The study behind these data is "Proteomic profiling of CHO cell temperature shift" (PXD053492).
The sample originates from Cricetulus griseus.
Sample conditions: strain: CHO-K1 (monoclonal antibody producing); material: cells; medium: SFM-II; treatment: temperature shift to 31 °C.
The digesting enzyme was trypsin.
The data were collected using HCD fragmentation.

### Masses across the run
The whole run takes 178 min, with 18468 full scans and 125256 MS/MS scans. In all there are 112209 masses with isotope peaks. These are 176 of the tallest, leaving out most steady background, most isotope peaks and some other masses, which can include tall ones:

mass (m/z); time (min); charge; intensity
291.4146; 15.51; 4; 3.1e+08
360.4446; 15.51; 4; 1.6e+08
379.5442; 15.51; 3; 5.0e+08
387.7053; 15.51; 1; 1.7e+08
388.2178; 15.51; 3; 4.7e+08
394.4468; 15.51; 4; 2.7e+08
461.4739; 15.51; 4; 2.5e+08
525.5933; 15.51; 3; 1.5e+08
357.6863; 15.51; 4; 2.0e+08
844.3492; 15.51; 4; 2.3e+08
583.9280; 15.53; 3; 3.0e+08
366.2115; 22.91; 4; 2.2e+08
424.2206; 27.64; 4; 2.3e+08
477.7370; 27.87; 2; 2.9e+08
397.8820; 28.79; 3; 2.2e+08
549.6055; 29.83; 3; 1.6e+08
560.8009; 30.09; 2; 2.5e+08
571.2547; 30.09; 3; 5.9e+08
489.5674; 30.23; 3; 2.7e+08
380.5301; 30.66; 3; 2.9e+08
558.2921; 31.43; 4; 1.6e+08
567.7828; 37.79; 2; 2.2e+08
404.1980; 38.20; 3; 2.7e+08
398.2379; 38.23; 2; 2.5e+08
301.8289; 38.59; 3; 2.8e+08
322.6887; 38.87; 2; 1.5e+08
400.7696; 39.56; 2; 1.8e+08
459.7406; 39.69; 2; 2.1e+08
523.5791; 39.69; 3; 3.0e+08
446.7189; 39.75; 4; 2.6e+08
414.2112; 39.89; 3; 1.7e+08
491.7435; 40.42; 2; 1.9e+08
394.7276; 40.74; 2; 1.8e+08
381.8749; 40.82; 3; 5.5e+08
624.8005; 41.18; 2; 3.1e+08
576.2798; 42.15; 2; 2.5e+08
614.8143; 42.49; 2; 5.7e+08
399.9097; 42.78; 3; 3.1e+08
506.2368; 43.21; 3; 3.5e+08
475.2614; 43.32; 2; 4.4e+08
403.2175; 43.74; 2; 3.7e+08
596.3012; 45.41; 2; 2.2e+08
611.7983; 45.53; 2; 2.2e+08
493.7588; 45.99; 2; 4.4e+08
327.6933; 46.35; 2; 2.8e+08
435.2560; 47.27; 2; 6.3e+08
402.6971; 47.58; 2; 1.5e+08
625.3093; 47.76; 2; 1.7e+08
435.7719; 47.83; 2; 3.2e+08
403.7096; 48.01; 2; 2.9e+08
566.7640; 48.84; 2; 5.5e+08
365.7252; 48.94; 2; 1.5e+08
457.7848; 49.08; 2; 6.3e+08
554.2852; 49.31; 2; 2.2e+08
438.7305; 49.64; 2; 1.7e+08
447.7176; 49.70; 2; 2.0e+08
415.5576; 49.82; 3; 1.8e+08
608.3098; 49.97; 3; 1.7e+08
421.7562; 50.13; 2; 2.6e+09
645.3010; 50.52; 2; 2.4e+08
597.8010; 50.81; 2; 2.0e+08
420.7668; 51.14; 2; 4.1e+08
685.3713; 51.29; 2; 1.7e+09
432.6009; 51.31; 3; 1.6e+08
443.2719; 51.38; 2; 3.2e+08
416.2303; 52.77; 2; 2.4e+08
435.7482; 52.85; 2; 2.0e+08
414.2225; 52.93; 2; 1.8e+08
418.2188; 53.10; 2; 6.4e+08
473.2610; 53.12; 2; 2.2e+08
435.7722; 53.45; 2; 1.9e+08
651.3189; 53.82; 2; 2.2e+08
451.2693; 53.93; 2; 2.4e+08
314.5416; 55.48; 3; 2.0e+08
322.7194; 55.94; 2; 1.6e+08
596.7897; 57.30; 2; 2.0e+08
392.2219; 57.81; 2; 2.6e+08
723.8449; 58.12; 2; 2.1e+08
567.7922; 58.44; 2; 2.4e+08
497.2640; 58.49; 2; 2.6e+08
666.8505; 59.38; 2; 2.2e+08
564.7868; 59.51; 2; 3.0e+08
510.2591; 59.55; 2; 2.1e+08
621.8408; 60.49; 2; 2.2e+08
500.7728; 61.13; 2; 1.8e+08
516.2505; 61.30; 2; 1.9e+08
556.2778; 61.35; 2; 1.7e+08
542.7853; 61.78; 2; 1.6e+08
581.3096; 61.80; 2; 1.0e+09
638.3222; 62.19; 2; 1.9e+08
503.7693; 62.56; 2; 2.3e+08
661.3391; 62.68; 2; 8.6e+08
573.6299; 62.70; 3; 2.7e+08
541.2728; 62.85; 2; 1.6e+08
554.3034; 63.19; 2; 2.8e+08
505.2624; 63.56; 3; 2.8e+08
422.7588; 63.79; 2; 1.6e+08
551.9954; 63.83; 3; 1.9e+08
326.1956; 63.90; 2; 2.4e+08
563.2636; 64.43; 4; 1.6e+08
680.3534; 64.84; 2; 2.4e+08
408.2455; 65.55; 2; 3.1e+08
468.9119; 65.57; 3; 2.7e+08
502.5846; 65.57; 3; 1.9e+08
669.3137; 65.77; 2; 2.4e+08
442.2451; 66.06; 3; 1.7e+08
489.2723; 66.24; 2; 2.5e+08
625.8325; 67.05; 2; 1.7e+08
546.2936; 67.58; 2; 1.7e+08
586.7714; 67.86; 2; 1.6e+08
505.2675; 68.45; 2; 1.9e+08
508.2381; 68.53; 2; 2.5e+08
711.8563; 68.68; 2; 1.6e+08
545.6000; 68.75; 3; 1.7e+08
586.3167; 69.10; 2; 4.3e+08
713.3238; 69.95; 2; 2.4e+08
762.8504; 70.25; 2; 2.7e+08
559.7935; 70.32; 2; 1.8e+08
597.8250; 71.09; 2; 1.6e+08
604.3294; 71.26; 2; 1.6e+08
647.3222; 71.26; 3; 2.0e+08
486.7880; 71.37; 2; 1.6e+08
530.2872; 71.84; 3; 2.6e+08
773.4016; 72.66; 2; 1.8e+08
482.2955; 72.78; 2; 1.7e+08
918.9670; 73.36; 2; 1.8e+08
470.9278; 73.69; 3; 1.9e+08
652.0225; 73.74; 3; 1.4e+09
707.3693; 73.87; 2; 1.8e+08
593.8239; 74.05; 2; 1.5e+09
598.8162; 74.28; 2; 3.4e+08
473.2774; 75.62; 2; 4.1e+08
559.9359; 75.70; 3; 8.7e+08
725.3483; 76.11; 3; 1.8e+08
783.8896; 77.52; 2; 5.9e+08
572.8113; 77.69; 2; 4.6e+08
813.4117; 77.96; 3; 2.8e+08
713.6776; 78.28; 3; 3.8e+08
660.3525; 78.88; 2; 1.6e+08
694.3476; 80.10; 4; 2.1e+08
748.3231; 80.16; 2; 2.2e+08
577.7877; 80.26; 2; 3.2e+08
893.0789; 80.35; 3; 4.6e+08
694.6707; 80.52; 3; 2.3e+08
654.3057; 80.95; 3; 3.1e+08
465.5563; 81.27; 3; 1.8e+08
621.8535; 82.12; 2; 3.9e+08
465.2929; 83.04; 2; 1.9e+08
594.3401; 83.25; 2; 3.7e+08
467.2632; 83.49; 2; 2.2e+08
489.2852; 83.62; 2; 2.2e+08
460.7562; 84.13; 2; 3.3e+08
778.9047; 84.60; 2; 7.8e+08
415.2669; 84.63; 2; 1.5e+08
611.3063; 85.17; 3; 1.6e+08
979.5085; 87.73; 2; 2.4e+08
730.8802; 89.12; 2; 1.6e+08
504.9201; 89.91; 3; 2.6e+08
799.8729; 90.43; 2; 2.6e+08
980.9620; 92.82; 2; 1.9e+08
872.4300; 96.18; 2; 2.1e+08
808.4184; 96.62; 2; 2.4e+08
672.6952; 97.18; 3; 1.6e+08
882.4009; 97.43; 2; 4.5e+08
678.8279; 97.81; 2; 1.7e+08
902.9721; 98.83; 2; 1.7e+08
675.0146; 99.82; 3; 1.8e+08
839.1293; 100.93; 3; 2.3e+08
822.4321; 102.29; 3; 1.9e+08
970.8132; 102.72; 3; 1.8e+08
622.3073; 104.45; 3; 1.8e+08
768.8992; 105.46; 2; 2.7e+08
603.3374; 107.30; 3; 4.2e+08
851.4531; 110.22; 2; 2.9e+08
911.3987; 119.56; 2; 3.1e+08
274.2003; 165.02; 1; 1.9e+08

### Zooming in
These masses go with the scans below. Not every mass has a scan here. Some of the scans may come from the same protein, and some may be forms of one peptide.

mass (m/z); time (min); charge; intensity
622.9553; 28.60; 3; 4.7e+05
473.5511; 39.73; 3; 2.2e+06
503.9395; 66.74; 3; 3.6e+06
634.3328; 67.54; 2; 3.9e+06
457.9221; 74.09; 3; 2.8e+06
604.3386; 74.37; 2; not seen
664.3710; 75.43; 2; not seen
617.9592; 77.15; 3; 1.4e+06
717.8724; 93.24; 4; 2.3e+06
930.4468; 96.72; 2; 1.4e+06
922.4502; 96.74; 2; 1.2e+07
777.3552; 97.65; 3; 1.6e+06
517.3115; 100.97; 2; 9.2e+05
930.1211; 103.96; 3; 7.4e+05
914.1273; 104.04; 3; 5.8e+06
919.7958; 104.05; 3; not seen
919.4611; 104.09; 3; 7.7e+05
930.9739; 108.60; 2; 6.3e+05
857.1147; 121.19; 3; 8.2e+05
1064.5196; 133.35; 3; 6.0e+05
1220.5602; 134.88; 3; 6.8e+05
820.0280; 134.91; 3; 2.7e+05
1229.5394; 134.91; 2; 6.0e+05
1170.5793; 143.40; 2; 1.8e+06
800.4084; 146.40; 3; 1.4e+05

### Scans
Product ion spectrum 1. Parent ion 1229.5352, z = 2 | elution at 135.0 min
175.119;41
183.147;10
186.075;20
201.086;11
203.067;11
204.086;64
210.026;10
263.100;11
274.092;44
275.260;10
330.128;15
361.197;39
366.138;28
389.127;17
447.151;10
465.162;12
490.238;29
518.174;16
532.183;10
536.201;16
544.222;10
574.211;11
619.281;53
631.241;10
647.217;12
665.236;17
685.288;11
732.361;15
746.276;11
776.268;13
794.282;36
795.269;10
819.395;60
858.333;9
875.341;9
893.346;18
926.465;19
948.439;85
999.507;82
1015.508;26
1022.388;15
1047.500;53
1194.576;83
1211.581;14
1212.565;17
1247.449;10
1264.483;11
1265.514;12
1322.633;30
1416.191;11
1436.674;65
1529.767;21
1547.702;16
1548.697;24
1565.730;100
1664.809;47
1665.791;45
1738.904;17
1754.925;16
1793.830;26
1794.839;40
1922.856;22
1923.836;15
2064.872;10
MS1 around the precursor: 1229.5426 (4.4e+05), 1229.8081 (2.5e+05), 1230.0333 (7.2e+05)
What each peak is: {"y1 +R": 175.119, "y2 +W": 361.197, "y3 +E": 490.238, "y4 +E": 619.281, "y5 +I": 732.361, "y6 +S": 819.395, "y7 +E": 948.439, "y8 +V": 1047.500, "y9 +F": 1194.576, "y10 +Q": 1322.633, "y11 +N": 1436.674, "y12 +E": 1565.730, "y13 +V": 1664.809, "y14 +E": 1793.830, "y15 +E": 1922.856, "b2 +FD": 263.100, "b4 +SD": 465.162, "b5 +A": 536.201, "b6 +E": 665.236, "b7 +E": 794.282, "b8 +V": 893.346, "b9 +E": 1022.388, "b11 +NQ": 1264.483, "y12-H2O": 1547.702, "y12-NH3": 1548.697, "b4-H2O": 447.151, "b7-H2O": 776.268, "b8-H2O": 875.341, "b11-NH3": 1247.449, "int. AE": 201.086, "int. DS": 203.067, "int. AEE": 330.128, "int. DSDA": 389.127, "y14 iso1": 1794.839}
Sequence: FDSDAEEVENQFVESIEEWR
Reliability: almost certain, 99%
From: 1-acylglycerol-3-phosphate O-acyltransferase ABHD5 (A0A8C2MXW6)

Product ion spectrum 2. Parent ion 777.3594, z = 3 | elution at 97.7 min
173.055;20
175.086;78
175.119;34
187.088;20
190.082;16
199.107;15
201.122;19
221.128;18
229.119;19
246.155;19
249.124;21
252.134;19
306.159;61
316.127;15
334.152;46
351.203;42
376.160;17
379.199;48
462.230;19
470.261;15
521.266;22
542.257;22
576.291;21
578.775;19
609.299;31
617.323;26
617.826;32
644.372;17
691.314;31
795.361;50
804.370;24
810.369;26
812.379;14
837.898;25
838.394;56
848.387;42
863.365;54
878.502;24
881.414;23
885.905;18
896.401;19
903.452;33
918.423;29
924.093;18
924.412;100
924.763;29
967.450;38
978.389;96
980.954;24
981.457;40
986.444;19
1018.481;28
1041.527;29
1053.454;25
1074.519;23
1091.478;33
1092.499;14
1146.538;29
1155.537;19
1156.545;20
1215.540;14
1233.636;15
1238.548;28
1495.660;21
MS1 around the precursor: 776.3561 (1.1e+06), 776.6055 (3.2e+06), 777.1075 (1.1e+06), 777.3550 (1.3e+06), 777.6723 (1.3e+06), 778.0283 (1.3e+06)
What each peak is: none
Sequence: unidentified
Several fragments fit a peptide of similar m/z: AFVHWYVGEGMEEGEFSEAR, charge 3, m/z 777.34; its peaks: y1 175.119, y2 246.155, y4 462.230, y5 609.299, y7 795.361, b7 903.452, y8 924.412, y9 1053.454, b10 1146.538

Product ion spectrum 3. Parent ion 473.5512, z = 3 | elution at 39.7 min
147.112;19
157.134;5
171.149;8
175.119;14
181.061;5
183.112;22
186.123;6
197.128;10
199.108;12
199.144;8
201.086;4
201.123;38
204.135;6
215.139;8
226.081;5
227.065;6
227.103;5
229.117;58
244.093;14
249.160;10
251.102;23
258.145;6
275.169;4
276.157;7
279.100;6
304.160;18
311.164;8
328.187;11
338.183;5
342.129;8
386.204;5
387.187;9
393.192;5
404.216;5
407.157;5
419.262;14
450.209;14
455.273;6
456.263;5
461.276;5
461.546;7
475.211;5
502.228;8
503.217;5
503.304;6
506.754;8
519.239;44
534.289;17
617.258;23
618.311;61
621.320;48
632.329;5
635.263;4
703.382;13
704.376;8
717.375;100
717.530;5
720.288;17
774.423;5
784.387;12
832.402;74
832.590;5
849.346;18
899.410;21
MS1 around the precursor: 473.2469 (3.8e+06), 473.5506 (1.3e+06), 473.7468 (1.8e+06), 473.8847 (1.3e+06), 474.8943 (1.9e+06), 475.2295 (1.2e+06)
What each peak is: {"y1 +K": 147.112, "y4 +SGK": 419.262, "y5 +D": 534.289, "y6 +S": 621.320, "y6^2": 311.164, "y7 +Y": 784.387, "y8 +D": 899.410, "y8^2": 450.209, "y9^2 +I": 506.754, "b2 +QD": 244.093, "b3 +Y": 407.157, "b5 +ID": 635.263, "b2-H2O": 226.081, "b2-NH3": 227.065, "b4-H2O": 502.228, "b4-NH3": 503.217, "b5-H2O": 617.258}
Sequence: QDYIDYSDSGKK
Reliability: almost certain, 99%
From: H/ACA ribonucleoprotein complex subunit DKC1 (Dkc1, G3HV92)
Apparently also in the isolation window: LDVVDQEK, charge 2, m/z 473.25; its peaks: b2 229.117, y2 276.157, b3 328.187, y3 404.216, y4 519.239, y5 618.311, y6 717.375, y7 832.402

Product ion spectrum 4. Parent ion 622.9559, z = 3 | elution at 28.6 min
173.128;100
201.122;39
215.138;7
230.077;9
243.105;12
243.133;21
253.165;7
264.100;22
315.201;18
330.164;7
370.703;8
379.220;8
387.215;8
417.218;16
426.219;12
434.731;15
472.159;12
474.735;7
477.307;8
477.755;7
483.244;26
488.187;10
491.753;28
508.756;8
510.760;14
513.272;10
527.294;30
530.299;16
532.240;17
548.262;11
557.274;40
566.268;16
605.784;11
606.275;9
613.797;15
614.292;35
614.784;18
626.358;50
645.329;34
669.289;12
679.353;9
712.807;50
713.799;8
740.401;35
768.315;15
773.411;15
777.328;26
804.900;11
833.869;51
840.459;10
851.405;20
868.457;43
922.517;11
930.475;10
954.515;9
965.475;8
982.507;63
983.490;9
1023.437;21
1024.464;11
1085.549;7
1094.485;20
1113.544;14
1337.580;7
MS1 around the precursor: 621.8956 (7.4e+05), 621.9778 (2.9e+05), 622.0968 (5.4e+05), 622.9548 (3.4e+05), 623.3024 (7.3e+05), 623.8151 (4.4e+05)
What each peak is: {"y4": 477.307, "y6 +SD": 679.353, "y8 +GD": 851.405, "y11 +AGD": 1094.485, "y14 +GGE": 1337.580, "y14^2": 669.289, "y15^2 +S": 712.807, "y16^2 +E": 777.328, "y17^2 +L": 833.869, "b2 +TV": 201.122, "y16-H2O^2": 768.315, "a2": 173.128, "int. GDG": 230.077, "int. LES": 330.164}
Sequence: TVLESGGEAGDGDSDTTKK
Reliability: highly likely, 90%
From: H/ACA ribonucleoprotein complex subunit DKC1 (Dkc1, G3HV92)
Apparently also in the isolation window: LRQEVNQNMN, charge 2, m/z 623.30; its peaks: y2 264.100, b4 527.294, b5 626.358, b6 740.401, b7 868.457, b8 982.507, b9 1113.544

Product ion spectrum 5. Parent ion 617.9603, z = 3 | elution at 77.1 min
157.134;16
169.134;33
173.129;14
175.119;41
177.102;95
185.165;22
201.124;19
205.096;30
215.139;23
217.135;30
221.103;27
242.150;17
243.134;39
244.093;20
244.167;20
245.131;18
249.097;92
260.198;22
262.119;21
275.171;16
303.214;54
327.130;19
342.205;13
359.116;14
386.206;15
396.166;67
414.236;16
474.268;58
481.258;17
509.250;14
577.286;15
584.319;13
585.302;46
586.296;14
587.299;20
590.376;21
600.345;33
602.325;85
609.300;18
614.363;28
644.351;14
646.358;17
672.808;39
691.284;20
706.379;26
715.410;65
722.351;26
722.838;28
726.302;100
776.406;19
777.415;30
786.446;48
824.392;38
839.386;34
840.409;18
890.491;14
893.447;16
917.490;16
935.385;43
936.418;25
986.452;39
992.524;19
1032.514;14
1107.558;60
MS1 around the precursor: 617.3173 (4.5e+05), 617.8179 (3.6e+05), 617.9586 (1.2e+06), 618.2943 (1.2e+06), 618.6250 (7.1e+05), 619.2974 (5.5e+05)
What each peak is: {"y2 +QK": 275.171, "y4 +AQ": 474.268, "y5 +Q": 602.325, "y6 +I": 715.410, "y7 +A": 786.446, "y8 +M": 917.490, "y9 +D": 1032.514, "b2 +LM": 245.131, "b8": 935.385, "y3-NH3": 386.206, "y5-NH3": 585.302, "a2": 217.135}
Sequence: LMQGFNEDMAIQAQQK
Reliability: almost certain, 99%
From: Histone acetyltransferase type B catalytic subunit (Hat1, A0A8C2LIU2)

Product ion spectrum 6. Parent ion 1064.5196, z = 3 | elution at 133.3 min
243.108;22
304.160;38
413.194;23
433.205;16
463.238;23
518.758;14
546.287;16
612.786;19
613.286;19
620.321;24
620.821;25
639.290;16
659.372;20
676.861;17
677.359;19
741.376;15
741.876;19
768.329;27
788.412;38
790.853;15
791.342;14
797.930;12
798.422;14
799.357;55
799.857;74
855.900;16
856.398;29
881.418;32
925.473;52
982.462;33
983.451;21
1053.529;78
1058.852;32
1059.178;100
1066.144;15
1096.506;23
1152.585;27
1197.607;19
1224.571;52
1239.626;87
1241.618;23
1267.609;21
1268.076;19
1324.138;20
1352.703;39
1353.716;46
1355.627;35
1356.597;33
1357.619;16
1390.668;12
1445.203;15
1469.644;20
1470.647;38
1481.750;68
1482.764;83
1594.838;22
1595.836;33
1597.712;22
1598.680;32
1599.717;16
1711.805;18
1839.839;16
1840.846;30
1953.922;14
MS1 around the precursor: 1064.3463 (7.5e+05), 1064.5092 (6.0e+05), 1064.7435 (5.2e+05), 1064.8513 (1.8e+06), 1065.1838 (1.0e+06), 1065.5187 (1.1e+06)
What each peak is: {"y2 +ER": 304.160, "y3 +E": 433.205, "y4 +L": 546.287, "y5 +L": 659.372, "y6 +E": 788.412, "y7 +H": 925.473, "y7^2": 463.238, "y8 +Q": 1053.529, "y9 +V": 1152.585, "y10 +S": 1239.626, "y10^2": 620.321, "y11 +I": 1352.703, "y11^2": 676.861, "y12 +E": 1481.750, "y12^2": 741.376, "y13 +I": 1594.838, "y13^2": 797.930, "b3 +C(+39.99)LR": 413.194, "b5 +PE": 639.290, "b6 +E": 768.329, "b7 +L": 881.418, "b8 +T": 982.462, "b9 +N": 1096.506, "b10 +Q": 1224.571, "b10^2": 612.786, "b12 +MN": 1469.644, "b13 +Q": 1597.712, "b13^2": 799.357, "b14^2 +I": 855.900, "b15 +E": 1839.839, "y8-NH3^2": 518.758, "b13-NH3^2": 790.853, "parent-NH3^3": 1058.852, "int. NQ": 243.108, "b10^2 iso1": 613.286, "y10^2 iso1": 620.821, "y11^2 iso1": 677.359, "y12^2 iso1": 741.876, "b13^2 iso1": 799.857, "b14^2 iso1": 856.398, "parent-NH3^3 iso1": 1059.178, "y11 iso1": 1353.716, "y12 iso1": 1482.764, "y13 iso1": 1595.836, "b15 iso1": 1840.846}
Sequence: C(+39.99)LRPEELTNQMNQIEISVQHELLEER
Reliability: more likely than not, 70%
Other possibilities: anything else, less likely, 30%
From: Histone acetyltransferase type B catalytic subunit (Hat1, A0A8C2LIU2), if the peptide is right

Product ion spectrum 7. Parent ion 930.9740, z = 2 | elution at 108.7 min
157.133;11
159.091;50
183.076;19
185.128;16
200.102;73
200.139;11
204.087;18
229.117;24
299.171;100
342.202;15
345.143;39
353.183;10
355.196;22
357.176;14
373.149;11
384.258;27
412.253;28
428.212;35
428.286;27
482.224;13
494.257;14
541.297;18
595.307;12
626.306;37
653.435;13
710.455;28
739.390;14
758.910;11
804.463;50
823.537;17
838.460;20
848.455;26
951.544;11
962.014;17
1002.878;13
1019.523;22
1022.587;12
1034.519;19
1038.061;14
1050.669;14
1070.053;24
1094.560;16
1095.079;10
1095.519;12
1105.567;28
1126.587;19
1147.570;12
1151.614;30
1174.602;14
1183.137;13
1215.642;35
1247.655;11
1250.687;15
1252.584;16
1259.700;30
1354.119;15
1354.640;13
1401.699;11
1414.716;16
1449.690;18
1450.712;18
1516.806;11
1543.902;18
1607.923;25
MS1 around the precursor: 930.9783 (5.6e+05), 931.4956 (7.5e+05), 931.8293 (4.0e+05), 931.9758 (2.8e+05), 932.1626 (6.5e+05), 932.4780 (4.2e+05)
What each peak is: {"y12": 1449.690, "b3 +IQG": 299.171, "b4 +L": 412.253, "a4": 384.258}
Sequence: IQGLTGNVQFDHYGRR
Reliability: about even, 60%
Other possibilities: anything else, about even, 40%
From: Glutamate receptor (Gria4, A0A8C2MDW0), if the peptide is right
Apparently also in the isolation window: AQVEIITDGEEPAEM(+15.99)IQVLGPKPALK, charge 3, m/z 931.50; its peaks: b2 200.102, b4 428.212, y4 428.286, b5 541.297, y6 653.435, y7 710.455, y8 823.537, y10 1050.669, y15 1607.923

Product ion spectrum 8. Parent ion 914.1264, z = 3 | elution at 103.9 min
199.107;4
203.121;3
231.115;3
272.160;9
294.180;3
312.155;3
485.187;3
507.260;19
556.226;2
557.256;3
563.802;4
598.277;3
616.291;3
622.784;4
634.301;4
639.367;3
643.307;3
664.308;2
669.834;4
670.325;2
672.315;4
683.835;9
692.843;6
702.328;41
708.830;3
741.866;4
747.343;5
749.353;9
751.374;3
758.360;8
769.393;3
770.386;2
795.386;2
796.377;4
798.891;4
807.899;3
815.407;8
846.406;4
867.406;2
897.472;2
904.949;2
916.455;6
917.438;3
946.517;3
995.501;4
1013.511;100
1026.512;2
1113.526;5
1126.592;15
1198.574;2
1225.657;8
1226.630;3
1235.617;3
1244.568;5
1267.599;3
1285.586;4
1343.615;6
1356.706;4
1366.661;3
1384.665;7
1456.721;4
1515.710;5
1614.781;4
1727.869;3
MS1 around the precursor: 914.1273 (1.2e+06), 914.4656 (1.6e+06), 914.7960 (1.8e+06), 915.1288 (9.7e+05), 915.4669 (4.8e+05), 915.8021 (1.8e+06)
What each peak is: {"y6": 702.328, "y7 +I": 815.407, "y8 +T": 916.455, "y9 +P": 1013.511, "y9^2": 507.260, "y10 +L": 1126.592, "y10^2": 563.802, "y11 +V": 1225.657, "y12 +M": 1356.706, "b3 +VAT": 272.160, "b7": 769.393, "b8 +K": 897.472, "b9 +E": 1026.512, "b11 +GD": 1198.574, "b12 +S": 1285.586, "b12^2": 643.307, "b13 +V": 1384.665, "b13^2": 692.843, "b14 +M": 1515.710, "b14^2": 758.360, "b15 +V": 1614.781, "b15^2": 807.899, "b16 +L": 1727.869, "y9-H2O": 995.501, "b7-H2O": 751.374, "b12-H2O": 1267.599, "b12-H2O^2": 634.301, "b13-H2O": 1366.661, "b13-H2O^2": 683.835, "b14-H2O^2": 749.353, "b15-H2O^2": 798.891, "int. TP": 199.107, "int. VM-CO": 203.121, "int. VM": 231.115, "int. PVD": 312.155, "int. PEEE": 485.187, "int. PEEEA": 556.226}
Sequence: VATPVDWKEGDSVMVLPTIPEEEAK
Reliability: almost certain, 99%
From: Peroxiredoxin-6 (Prdx6, A0A8C2LBB3)

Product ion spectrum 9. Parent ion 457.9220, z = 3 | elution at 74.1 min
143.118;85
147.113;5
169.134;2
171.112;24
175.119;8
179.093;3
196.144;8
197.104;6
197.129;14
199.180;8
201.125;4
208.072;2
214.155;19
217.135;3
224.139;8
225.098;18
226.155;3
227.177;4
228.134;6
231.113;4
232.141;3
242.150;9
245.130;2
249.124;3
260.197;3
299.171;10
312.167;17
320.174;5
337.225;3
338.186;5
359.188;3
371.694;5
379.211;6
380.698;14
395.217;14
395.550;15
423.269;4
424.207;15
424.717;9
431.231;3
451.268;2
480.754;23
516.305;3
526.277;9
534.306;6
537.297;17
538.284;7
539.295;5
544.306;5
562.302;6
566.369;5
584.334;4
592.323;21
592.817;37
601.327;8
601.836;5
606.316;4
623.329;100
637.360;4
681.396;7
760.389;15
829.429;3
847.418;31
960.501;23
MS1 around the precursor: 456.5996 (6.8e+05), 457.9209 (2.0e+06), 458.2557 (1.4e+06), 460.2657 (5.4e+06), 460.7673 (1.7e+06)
What each peak is: {"y1 +R": 175.119, "y2 +G": 232.141, "y3 +F": 379.211, "y4 +F": 526.277, "y5 +P": 623.329, "y5^2": 312.167, "y6 +H": 760.389, "y6^2": 380.698, "y7 +S": 847.418, "y8 +I": 960.501, "y8^2": 480.754, "y9^2 +I": 537.297, "y10^2 +Q": 601.327, "b2 +AV": 171.112, "b3 +Q": 299.171, "y10-H2O^2": 592.323, "y10-NH3^2": 592.817, "b10-NH3^2": 562.302, "a2": 143.118, "int. SH-CO": 197.104, "int. II-CO": 199.180, "int. IS": 201.125, "int. QI-CO": 214.155, "int. PF-CO": 217.135, "int. SH": 225.098, "int. II": 227.177, "int. VQ": 228.134, "int. QI": 242.150, "int. PF": 245.130, "int. IISH": 451.268}
Sequence: AVQIISHPFFGR
Reliability: almost certain, 99%
From: alpha-1,2-Mannosidase (Edem3, A0A8C2LLA7)

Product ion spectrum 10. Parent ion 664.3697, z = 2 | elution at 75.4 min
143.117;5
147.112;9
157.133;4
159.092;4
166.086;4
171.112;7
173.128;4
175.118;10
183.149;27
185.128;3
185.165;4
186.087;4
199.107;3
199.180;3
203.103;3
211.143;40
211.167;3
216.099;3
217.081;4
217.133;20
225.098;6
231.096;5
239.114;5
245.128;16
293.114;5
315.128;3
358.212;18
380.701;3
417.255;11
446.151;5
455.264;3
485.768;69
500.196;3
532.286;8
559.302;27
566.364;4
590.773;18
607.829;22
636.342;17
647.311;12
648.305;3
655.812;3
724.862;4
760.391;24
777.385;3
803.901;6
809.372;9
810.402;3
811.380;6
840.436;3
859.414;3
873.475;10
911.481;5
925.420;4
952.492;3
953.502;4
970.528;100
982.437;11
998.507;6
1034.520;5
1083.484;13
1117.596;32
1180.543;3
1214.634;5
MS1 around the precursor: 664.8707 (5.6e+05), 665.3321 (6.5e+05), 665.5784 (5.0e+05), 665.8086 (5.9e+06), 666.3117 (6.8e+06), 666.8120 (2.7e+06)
What each peak is: {"y1 +R": 175.118, "y3 +KN": 417.255, "y4 +D": 532.286, "y5 +D": 647.311, "y6 +I": 760.391, "y6^2": 380.701, "y7 +I": 873.475, "y8 +P": 970.528, "y8^2": 485.768, "y9 +F": 1117.596, "y9^2": 559.302, "y10^2 +P": 607.829, "b2 +LP": 211.143, "b3 +F": 358.212, "b4 +P": 455.264, "b8": 911.481, "y8-NH3": 953.502, "a2": 183.149, "int. PF-CO": 217.133, "int. PF": 245.128}
Sequence: LPFPIIDDKNR
Reliability: almost certain, 99%
From: Peroxiredoxin-6 (Prdx6, A0A8C2LBB3)

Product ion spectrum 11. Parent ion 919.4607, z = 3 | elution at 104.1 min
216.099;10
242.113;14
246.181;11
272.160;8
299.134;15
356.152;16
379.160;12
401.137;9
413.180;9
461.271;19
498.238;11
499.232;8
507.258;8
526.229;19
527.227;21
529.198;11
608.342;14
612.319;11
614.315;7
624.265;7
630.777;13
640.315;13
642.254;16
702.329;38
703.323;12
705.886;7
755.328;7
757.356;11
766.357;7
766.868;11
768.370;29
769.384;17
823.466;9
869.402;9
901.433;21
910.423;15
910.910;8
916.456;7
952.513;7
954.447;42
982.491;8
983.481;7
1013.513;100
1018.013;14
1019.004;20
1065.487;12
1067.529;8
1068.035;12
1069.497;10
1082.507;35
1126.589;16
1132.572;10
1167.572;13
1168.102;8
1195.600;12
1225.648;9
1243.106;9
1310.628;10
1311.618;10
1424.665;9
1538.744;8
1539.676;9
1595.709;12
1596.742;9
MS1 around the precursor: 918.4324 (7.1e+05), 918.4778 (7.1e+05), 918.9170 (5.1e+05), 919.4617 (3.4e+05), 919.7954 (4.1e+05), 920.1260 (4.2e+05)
Against scan 8, this peptide measures about 16.00 Da heavier. The peaks in common include that scan's b3, b7, y6, y8, y9, y9^2, y10 and y11. Shifted by that mass, divided by the ion's charge: scan 8's b14^2 to 766.357.
What each peak is: {"y6": 702.329, "y8 +TI": 916.456, "y9 +P": 1013.513, "y9^2": 507.258, "y10 +L": 1126.589, "y11 +V": 1225.648, "y22^2": 1243.106, "b3 +VAT": 272.160, "b7": 769.384, "b14^2": 766.357, "b14-H2O^2": 757.356, "b19-H2O^2": 1019.004, "b20-H2O^2": 1067.529, "b20-NH3^2": 1068.035, "b21-NH3^2": 1132.572}
Sequence: VATPVDWKEGDSVM(+15.99)VLPTIPEEEAK
Reliability: highly likely, 90%
From: Peroxiredoxin-6 (Prdx6, A0A8C2LBB3)

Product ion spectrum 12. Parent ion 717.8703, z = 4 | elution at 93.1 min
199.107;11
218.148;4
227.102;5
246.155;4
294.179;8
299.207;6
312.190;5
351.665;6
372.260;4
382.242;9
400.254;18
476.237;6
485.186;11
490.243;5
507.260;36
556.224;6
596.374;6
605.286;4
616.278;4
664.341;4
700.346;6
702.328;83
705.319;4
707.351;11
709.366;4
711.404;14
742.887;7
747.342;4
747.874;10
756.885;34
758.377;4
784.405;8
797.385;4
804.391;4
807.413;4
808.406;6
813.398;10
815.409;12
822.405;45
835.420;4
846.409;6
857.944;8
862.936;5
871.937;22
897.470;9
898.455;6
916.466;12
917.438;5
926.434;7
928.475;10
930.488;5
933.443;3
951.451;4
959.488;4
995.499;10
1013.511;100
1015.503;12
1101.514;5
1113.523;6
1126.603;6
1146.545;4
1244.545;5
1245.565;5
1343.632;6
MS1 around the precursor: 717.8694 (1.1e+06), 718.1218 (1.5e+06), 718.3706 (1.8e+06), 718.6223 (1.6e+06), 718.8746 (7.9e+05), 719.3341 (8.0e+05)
Compared with scan 8, the neutral mass is about 128.09 Da heavier. The peaks in common include scan 8's y6, y7, y8, y9, y9^2 and y10. Moved by the same mass, divided by the ion's charge: that scan's b3 to 400.254 (b4 here), b7 to 897.470 (b8 here), b12^2 to 707.351 (b13^2 here), b13^2 to 756.885 (b14^2 here), b14^2 to 822.405 (b15^2 here).
What each peak is: {"y2 +AK": 218.148, "y4 +EE": 476.237, "y5 +E": 605.286, "y6 +P": 702.328, "y6^2": 351.665, "y7 +I": 815.409, "y8 +T": 916.466, "y9 +P": 1013.511, "y9^2": 507.260, "y10 +L": 1126.603, "y16^2": 857.944, "y20^3": 758.377, "b3 +KVA": 299.207, "b4 +T": 400.254, "b6 +PV": 596.374, "b7 +D": 711.404, "b8 +W": 897.470, "b13^2": 707.351, "b14^2 +V": 756.885, "b15^2 +M": 822.405, "b16^2 +V": 871.937, "b17^2 +L": 928.475, "y8-H2O": 898.455, "y9-H2O": 995.499, "b4-H2O": 382.242, "b14-H2O^2": 747.874, "b15-H2O^2": 813.398, "b16-H2O^2": 862.936, "a4": 372.260, "int. TP": 199.107, "int. PE": 227.102, "int. LPT-H2O": 294.179, "int. LPT": 312.190, "int. PEEE": 485.186, "int. PEEEA": 556.224}
Sequence: KVATPVDWKEGDSVMVLPTIPEEEAK
Reliability: almost certain, 99%
From: Peroxiredoxin-6 (Prdx6, A0A8C2LBB3)

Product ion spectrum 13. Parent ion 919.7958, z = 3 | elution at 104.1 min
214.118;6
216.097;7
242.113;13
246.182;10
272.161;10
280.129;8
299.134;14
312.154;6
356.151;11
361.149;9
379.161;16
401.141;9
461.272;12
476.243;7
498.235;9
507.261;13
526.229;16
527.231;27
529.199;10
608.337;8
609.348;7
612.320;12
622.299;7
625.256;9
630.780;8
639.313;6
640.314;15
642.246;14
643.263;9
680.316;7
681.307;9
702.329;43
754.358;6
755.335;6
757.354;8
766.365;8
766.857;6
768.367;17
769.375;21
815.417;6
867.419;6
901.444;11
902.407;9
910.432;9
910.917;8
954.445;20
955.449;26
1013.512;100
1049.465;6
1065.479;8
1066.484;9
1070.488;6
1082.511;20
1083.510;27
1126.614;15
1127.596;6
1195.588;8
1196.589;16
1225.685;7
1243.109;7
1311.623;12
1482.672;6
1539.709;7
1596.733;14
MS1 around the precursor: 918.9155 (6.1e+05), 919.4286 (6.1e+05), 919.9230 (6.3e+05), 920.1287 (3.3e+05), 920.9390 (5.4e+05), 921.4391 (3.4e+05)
What each peak is: {"y4": 476.243, "y6 +PE": 702.329, "y7 +I": 815.417, "y9 +PT": 1013.512, "y9^2": 507.261, "y10 +L": 1126.614, "y11 +V": 1225.685, "y22^2": 1243.109, "b3 +VAT": 272.161, "b7": 769.375, "b14^2": 766.365, "b14-H2O^2": 757.354, "b22-H2O^2": 1196.589, "int. PVD": 312.154, "int. PVDW": 498.235}
Sequence: VATPVDWKEGDSVM(+15.99)VLPTIPEEEAK via the M+1 peak
Reliability: highly likely, 85%
Other possibilities: anything else, less likely, 15%
From: Peroxiredoxin-6 (Prdx6, A0A8C2LBB3)

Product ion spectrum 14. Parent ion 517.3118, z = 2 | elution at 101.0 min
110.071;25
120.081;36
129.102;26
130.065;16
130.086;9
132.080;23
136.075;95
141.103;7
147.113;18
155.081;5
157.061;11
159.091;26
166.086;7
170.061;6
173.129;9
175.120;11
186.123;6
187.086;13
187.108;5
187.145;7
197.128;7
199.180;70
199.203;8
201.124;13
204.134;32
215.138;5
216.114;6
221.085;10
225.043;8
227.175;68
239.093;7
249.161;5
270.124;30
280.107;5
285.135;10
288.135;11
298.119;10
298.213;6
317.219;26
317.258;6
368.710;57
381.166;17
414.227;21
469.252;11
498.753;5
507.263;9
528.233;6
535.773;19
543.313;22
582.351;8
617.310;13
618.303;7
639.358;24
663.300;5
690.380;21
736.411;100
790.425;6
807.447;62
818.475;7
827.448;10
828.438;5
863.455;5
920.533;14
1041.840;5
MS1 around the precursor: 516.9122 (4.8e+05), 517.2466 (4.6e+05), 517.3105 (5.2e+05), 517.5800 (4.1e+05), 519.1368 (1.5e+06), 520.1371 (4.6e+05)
What each peak is: {"y1 +R": 175.120, "y3 +FF": 469.252, "y5 +GI": 639.358, "y6 +P": 736.411, "y6^2": 368.710, "y7 +A": 807.447, "y8 +L": 920.533, "b2 +IL": 227.175, "b3 +A": 298.213, "y7-NH3": 790.425, "a2": 199.180, "int. PG": 155.081, "imm. F": 120.081}
Sequence: ILAPGIFFR
Reliability: almost certain, 99%
From: Dehydrogenase/reductase SDR family member 7B (Dhrs7b, A0A8C2QP69)

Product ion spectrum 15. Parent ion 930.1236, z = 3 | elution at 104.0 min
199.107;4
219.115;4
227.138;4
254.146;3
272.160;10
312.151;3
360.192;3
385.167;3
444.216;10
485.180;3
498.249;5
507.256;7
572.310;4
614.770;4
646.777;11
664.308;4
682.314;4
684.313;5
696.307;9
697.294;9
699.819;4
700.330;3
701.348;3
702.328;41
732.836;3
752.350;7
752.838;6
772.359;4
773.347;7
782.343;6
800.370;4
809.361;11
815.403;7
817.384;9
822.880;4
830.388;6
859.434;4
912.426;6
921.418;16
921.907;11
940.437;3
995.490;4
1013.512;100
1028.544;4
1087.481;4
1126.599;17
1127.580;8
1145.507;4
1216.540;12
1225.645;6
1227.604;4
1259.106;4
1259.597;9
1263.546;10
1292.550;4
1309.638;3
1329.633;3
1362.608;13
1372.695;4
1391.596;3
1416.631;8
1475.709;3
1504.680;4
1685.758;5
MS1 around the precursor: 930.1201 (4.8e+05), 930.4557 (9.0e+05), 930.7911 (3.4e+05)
What each peak is: {"y6": 702.328, "y7 +I": 815.403, "y9 +PT": 1013.512, "y9^2": 507.256, "y10 +L": 1126.599, "y11 +V": 1225.645, "y12 +M(+15.99)": 1372.695, "y22^2": 1259.106, "y23^2 +T": 1309.638, "b3 +VAT": 272.160, "b14^2": 782.343, "y6-H2O": 684.313, "y9-H2O": 995.490, "y9-H2O^2": 498.249, "b3-H2O": 254.146, "b13-H2O^2": 699.819, "b13-NH3^2": 700.330, "b14-H2O^2": 773.347, "b15-H2O^2": 822.880, "int. TP": 199.107, "int. M(+15.99)VL": 360.192, "y22^2 iso1": 1259.597}
Sequence: VATPVDW(+31.99)KEGDSVM(+15.99)VLPTIPEEEAK
Reliability: less likely, 30%
Other possibilities: anything else, more likely than not, 70%
From: Peroxiredoxin-6 (Prdx6, A0A8C2LBB3), if the peptide is right

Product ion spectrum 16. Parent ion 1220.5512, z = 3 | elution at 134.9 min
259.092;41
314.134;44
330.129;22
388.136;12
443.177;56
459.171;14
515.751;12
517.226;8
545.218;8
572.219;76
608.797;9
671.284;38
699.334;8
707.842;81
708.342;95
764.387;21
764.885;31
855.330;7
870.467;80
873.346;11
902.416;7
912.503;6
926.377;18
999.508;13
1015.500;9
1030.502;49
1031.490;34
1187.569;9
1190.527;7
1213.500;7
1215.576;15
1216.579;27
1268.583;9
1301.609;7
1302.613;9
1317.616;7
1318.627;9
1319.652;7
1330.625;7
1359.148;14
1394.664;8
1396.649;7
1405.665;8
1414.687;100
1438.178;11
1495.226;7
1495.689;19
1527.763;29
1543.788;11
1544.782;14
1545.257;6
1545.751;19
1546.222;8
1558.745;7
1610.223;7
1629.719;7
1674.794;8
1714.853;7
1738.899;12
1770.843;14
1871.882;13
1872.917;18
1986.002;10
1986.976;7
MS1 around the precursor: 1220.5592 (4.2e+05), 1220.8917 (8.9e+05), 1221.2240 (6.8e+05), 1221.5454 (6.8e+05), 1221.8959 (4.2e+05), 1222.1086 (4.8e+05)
What each peak is: {"y8": 870.467, "y9 +C(+57.02)": 1030.502, "y9^2": 515.751, "y10 +W": 1216.579, "y10^2": 608.797, "y11 +T": 1317.616, "y12 +P": 1414.687, "y12^2": 707.842, "y13 +L": 1527.763, "y13^2": 764.387, "y15 +GW": 1770.843, "y16 +T": 1871.882, "b3 +(+42.01)-AAE": 314.134, "b4 +E": 443.177, "b5 +E": 572.219, "b6 +V": 671.284, "b8 +DS": 873.346, "y12-H2O": 1396.649, "y12-NH3^2": 699.334, "b8-H2O": 855.330, "b9-H2O": 926.377, "b12-H2O": 1213.500, "int. EE": 259.092, "int. AEE": 330.129, "int. EEE": 388.136, "int. AEEE": 459.171, "int. PTWC(+57.02)": 545.218, "y12^2 iso1": 708.342, "y13^2 iso1": 764.885, "y11 iso1": 1318.627}
Sequence: (+42.01)-AAEEEVDSADTAGGSGWLTGWLPTWC(+57.02)PTSTSHLK
Reliability: highly likely, 90%
From: 1-acylglycerol-3-phosphate O-acyltransferase ABHD5 (A0A8C2MXW6)

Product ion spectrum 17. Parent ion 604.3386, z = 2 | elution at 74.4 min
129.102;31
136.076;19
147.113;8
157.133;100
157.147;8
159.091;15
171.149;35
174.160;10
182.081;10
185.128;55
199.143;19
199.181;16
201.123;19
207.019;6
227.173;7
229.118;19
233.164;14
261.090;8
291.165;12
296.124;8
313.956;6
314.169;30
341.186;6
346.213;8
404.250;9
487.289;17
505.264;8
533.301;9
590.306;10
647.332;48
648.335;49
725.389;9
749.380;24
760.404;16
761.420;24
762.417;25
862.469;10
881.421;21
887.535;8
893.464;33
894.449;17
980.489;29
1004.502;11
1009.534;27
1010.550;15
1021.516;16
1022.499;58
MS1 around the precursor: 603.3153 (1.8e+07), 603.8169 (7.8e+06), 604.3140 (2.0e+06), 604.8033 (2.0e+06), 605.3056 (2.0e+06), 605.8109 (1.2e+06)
What each peak is: {"y1 +K": 147.113, "y4 +PDK": 487.289, "y6 +FD": 749.380, "y7 +I": 862.469, "y8 +F": 1009.534, "y8^2": 505.264, "b2 +VV": 199.143, "b3 +F": 346.213, "y1-H2O": 129.102, "a2": 171.149}
Sequence: VVFIFDPDKK
Reliability: almost certain, 99%
From: Peroxiredoxin-6 (Prdx6, A0A8C2LBB3)
Apparently also in the isolation window: AIEMLGGELGSK, charge 2, m/z 602.81; its peaks: b2 185.128, y3 291.165, b3 314.169, y4 404.250, y7 647.332

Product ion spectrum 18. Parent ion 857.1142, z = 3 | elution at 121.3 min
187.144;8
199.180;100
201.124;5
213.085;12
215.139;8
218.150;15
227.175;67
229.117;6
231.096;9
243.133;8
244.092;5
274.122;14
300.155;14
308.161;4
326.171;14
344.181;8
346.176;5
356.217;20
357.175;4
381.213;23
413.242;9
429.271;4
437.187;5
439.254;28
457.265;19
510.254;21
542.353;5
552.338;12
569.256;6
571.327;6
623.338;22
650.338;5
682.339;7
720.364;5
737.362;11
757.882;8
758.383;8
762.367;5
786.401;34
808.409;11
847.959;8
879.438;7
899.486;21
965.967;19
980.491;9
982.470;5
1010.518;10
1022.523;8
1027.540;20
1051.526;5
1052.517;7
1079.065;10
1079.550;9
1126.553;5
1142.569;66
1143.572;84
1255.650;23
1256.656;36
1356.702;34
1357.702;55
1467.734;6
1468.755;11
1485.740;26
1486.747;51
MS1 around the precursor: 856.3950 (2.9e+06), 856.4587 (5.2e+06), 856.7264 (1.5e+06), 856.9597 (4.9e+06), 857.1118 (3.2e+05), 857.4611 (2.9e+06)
What each peak is: {"y14^2": 757.882, "y18^2": 965.967, "y19^2 +L": 1022.523, "y20^2 +L": 1079.065, "b2 +DL": 229.117, "b3 +A": 300.155, "b4 +I": 413.242, "a2": 201.124, "y14^2 iso1": 758.383}
Sequence: DLAILLGMLDPAEKDDKGMPVTAR
Reliability: highly likely, 90%
From: Peroxiredoxin-6 (Prdx6, A0A8C2LBB3)
Apparently also in the isolation window: LLETIDQLYLEYAK, charge 2, m/z 856.46; its peaks: y2 218.150, b2 227.175, b3 356.217, y3 381.213, b4 457.265, y4 510.254, y5 623.338, y6 786.401, y7 899.486, y8 1027.540, y9 1142.569, y10 1255.650, y11 1356.702, y12 1485.740

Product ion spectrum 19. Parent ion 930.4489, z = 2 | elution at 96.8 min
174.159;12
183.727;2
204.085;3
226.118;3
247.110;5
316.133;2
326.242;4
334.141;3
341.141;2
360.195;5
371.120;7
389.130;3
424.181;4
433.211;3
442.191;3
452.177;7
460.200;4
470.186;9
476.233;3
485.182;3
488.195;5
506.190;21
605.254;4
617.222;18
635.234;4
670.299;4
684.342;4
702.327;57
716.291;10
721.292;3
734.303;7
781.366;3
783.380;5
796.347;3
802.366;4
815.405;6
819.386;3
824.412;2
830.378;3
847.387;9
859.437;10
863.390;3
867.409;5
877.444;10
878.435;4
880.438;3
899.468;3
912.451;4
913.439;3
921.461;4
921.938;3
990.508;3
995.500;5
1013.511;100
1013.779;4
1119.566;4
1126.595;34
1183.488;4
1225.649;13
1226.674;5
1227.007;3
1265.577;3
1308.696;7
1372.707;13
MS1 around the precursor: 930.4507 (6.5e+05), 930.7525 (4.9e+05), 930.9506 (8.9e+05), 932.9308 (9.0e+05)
Relative to scan 11, this peptide measures about 896.48 Da lighter. The peaks in common include that scan's y6, y9, y10 and y11.
What each peak is: {"y4": 476.233, "y6 +PE": 702.327, "y7 +I": 815.405, "y9 +PT": 1013.511, "y10 +L": 1126.595, "y11 +V": 1225.649, "y12 +M(+15.99)": 1372.707, "b4": 389.130, "b5 +V": 488.195, "b6 +M(+15.99)": 635.234, "b7 +V": 734.303, "b8 +L": 847.387, "y9-H2O": 995.500, "y12-CH4SO": 1308.696, "b4-H2O": 371.120, "b5-H2O": 470.186, "b6-H2O": 617.222, "b7-CH4SO": 670.299, "b7-H2O": 716.291, "b8-CH4SO": 783.380, "b9-CH4SO": 880.438, "a5": 460.200, "a8": 819.386, "parent-H2O^2": 921.461, "parent-NH3^2": 921.938, "int. VM(+15.99)": 247.110, "int. SVM(+15.99)-H2O": 316.133, "int. SVM(+15.99)": 334.141, "int. M(+15.99)VL": 360.195, "int. SVM(+15.99)V": 433.211, "int. PEEE": 485.182}
Sequence: EGDSVM(+15.99)VLPTIPEEEAK
Reliability: almost certain, 99%
From: Peroxiredoxin-6 (Prdx6, A0A8C2LBB3)

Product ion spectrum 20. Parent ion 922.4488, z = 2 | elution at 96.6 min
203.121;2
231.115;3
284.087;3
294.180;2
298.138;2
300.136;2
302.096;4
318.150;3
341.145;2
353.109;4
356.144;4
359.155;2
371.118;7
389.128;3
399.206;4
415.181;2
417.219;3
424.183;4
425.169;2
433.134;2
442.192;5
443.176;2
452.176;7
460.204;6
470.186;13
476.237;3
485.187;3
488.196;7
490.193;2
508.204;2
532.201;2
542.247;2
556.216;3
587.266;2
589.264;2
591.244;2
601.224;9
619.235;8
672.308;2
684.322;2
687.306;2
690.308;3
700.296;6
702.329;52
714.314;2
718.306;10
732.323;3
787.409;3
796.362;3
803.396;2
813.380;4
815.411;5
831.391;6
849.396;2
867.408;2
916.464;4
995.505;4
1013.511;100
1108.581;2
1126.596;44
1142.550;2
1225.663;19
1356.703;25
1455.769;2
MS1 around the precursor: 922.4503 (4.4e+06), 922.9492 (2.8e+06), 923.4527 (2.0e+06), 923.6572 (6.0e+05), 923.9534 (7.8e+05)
Against scan 19, the neutral mass is about 16.00 Da lighter. Shared peaks include that scan's b4, b5, y4, y6, y7, y9, y10 and y11. Moved by the same mass: scan 19's b6 to 619.235, b7 to 718.306, b8 to 831.391, y12 to 1356.703.
What each peak is: {"y4": 476.237, "y6 +PE": 702.329, "y7 +I": 815.411, "y8 +T": 916.464, "y9 +P": 1013.511, "y10 +L": 1126.596, "y11 +V": 1225.663, "y12 +M": 1356.703, "y13 +V": 1455.769, "b3 +EGD": 302.096, "b4 +S": 389.128, "b5 +V": 488.196, "b6 +M": 619.235, "b7 +V": 718.306, "b8 +L": 831.391, "y5-H2O": 587.266, "y6-H2O": 684.322, "y9-H2O": 995.505, "y10-H2O": 1108.581, "b3-H2O": 284.087, "b4-H2O": 371.118, "b5-H2O": 470.186, "b6-H2O": 601.224, "b7-H2O": 700.296, "b8-H2O": 813.380, "a5": 460.204, "a6": 591.244, "a7": 690.308, "a8": 803.396, "int. VM-CO": 203.121, "int. VM": 231.115, "int. SVM-H2O": 300.136, "int. SVM": 318.150, "int. PEE": 356.144, "int. GDSV": 359.155, "int. PEEE": 485.187}
Sequence: EGDSVMVLPTIPEEEAK
Reliability: almost certain, 99%
From: Peroxiredoxin-6 (Prdx6, A0A8C2LBB3)

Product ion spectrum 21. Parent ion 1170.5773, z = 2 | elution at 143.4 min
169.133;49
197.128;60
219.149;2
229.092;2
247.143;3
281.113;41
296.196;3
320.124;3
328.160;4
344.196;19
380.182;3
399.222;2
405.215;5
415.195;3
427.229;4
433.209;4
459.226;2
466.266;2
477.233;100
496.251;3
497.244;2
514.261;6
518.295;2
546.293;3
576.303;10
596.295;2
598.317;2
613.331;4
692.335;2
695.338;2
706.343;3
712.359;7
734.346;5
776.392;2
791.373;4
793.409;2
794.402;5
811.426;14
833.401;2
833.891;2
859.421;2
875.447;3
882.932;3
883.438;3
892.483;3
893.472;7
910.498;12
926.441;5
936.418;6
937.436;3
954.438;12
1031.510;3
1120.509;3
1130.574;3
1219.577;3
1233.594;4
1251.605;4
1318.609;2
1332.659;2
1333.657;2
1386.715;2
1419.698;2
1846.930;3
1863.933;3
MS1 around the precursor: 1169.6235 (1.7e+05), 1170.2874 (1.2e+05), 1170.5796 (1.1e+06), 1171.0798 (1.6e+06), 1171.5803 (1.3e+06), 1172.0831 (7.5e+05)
What each peak is: none
Sequence: no confident match

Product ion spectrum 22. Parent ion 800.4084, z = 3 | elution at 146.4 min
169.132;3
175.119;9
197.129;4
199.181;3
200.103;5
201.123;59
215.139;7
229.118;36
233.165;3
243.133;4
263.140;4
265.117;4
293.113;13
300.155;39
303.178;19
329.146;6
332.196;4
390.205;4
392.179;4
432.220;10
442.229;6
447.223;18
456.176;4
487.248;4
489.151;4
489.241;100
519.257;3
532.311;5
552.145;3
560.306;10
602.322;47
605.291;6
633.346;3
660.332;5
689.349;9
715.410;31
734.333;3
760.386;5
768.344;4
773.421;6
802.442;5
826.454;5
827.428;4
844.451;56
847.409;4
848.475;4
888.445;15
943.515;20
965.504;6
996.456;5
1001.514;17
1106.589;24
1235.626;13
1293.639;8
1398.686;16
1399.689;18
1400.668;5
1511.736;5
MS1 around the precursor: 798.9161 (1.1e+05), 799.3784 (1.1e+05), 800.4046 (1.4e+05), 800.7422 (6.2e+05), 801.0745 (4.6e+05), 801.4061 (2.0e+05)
What each peak is: {"y1 +R": 175.119, "y2 +Q": 303.178, "y3 +E": 432.220, "y4 +G": 489.241, "y5 +L": 602.322, "y6 +I": 715.410, "y7 +E": 844.451, "y8 +V": 943.515, "y9 +Y": 1106.589, "y10 +E": 1235.626, "y11 +Y": 1398.686, "b2 +DI": 229.118, "b3 +A": 300.155, "b4 +F": 447.223, "b5 +L": 560.306, "b6 +E": 689.349, "b7 +A": 760.386, "b8 +Q": 888.445, "b11 +IYE": 1293.639, "y7-NH3": 827.428, "a2": 201.123, "a5": 532.311, "int. AQ": 200.103, "int. LE-CO": 215.139, "int. LE": 243.133, "int. YV": 263.140, "int. YE-CO": 265.117, "int. YE": 293.113, "int. EAQ": 329.146, "int. IAF": 332.196, "int. EYV": 392.179, "int. LEAQ": 442.229, "int. YEY": 456.176, "y11 iso1": 1399.689}
Sequence: DIAFLEAQIYEYVEILGEQR
Reliability: almost certain, 99%
From: Splicing factor 3A subunit 3 (Sf3a3, G3HE04)

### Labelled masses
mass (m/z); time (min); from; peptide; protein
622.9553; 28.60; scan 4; TVLESGGEAGDGDSDTTKK; Dkc1
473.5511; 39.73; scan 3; QDYIDYSDSGKK; Dkc1
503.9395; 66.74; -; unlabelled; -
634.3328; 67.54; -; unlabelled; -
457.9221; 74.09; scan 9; AVQIISHPFFGR; Edem3
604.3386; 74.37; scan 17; VVFIFDPDKK; Prdx6
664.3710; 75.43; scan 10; LPFPIIDDKNR; Prdx6
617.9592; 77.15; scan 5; LMQGFNEDMAIQAQQK; Hat1
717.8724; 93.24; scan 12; KVATPVDWKEGDSVMVLPTIPEEEAK; Prdx6
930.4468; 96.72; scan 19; EGDSVM(+15.99)VLPTIPEEEAK; Prdx6
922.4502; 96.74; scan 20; EGDSVMVLPTIPEEEAK; Prdx6
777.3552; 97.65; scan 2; unlabelled; -
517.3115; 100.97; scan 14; ILAPGIFFR; Dhrs7b
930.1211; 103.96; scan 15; VATPVDW(+31.99)KEGDSVM(+15.99)VLPTIPEEEAK (only a guess); Prdx6, if the peptide is right
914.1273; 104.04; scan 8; VATPVDWKEGDSVMVLPTIPEEEAK; Prdx6
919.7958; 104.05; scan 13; VATPVDWKEGDSVM(+15.99)VLPTIPEEEAK via the M+1 peak; Prdx6
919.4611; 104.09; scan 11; VATPVDWKEGDSVM(+15.99)VLPTIPEEEAK; Prdx6
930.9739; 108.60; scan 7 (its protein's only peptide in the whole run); IQGLTGNVQFDHYGRR (uncertain); Gria4, if the peptide is right (rests on one peptide)
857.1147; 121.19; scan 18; DLAILLGMLDPAEKDDKGMPVTAR; Prdx6
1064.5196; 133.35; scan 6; C(+39.99)LRPEELTNQMNQIEISVQHELLEER (uncertain); Hat1, if the peptide is right
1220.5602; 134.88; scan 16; (+42.01)-AAEEEVDSADTAGGSGWLTGWLPTWC(+57.02)PTSTSHLK; 1-acylglycerol-3-phosphate O-acyltransferase ABHD5 (A0A8C2MXW6)
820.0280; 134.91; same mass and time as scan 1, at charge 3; FDSDAEEVENQFVESIEEWR; 1-acylglycerol-3-phosphate O-acyltransferase ABHD5 (A0A8C2MXW6)
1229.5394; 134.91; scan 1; FDSDAEEVENQFVESIEEWR; 1-acylglycerol-3-phosphate O-acyltransferase ABHD5 (A0A8C2MXW6)
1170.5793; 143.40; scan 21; unlabelled; -
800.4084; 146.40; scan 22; DIAFLEAQIYEYVEILGEQR; Sf3a3

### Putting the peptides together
- Scans 1 and 16: 2 peptides of 1-acylglycerol-3-phosphate O-acyltransferase ABHD5 (A0A8C2MXW6). These scans cover residues 5-38 and 122-141 of its 359 residues.
- Scans 3 and 4: 2 peptides of H/ACA ribonucleoprotein complex subunit DKC1 (Dkc1, G3HV92). These scans cover residues 414-425 and 481-499 of its 513 residues.
- Scans 8, 10, 11, 12, 13, 17, 18, 19 and 20: 6 peptides of Peroxiredoxin-6 (Prdx6, A0A8C2LBB3). These scans cover residues 98-142 and 174-199 of its 224 residues. Scan 15 may belong here too.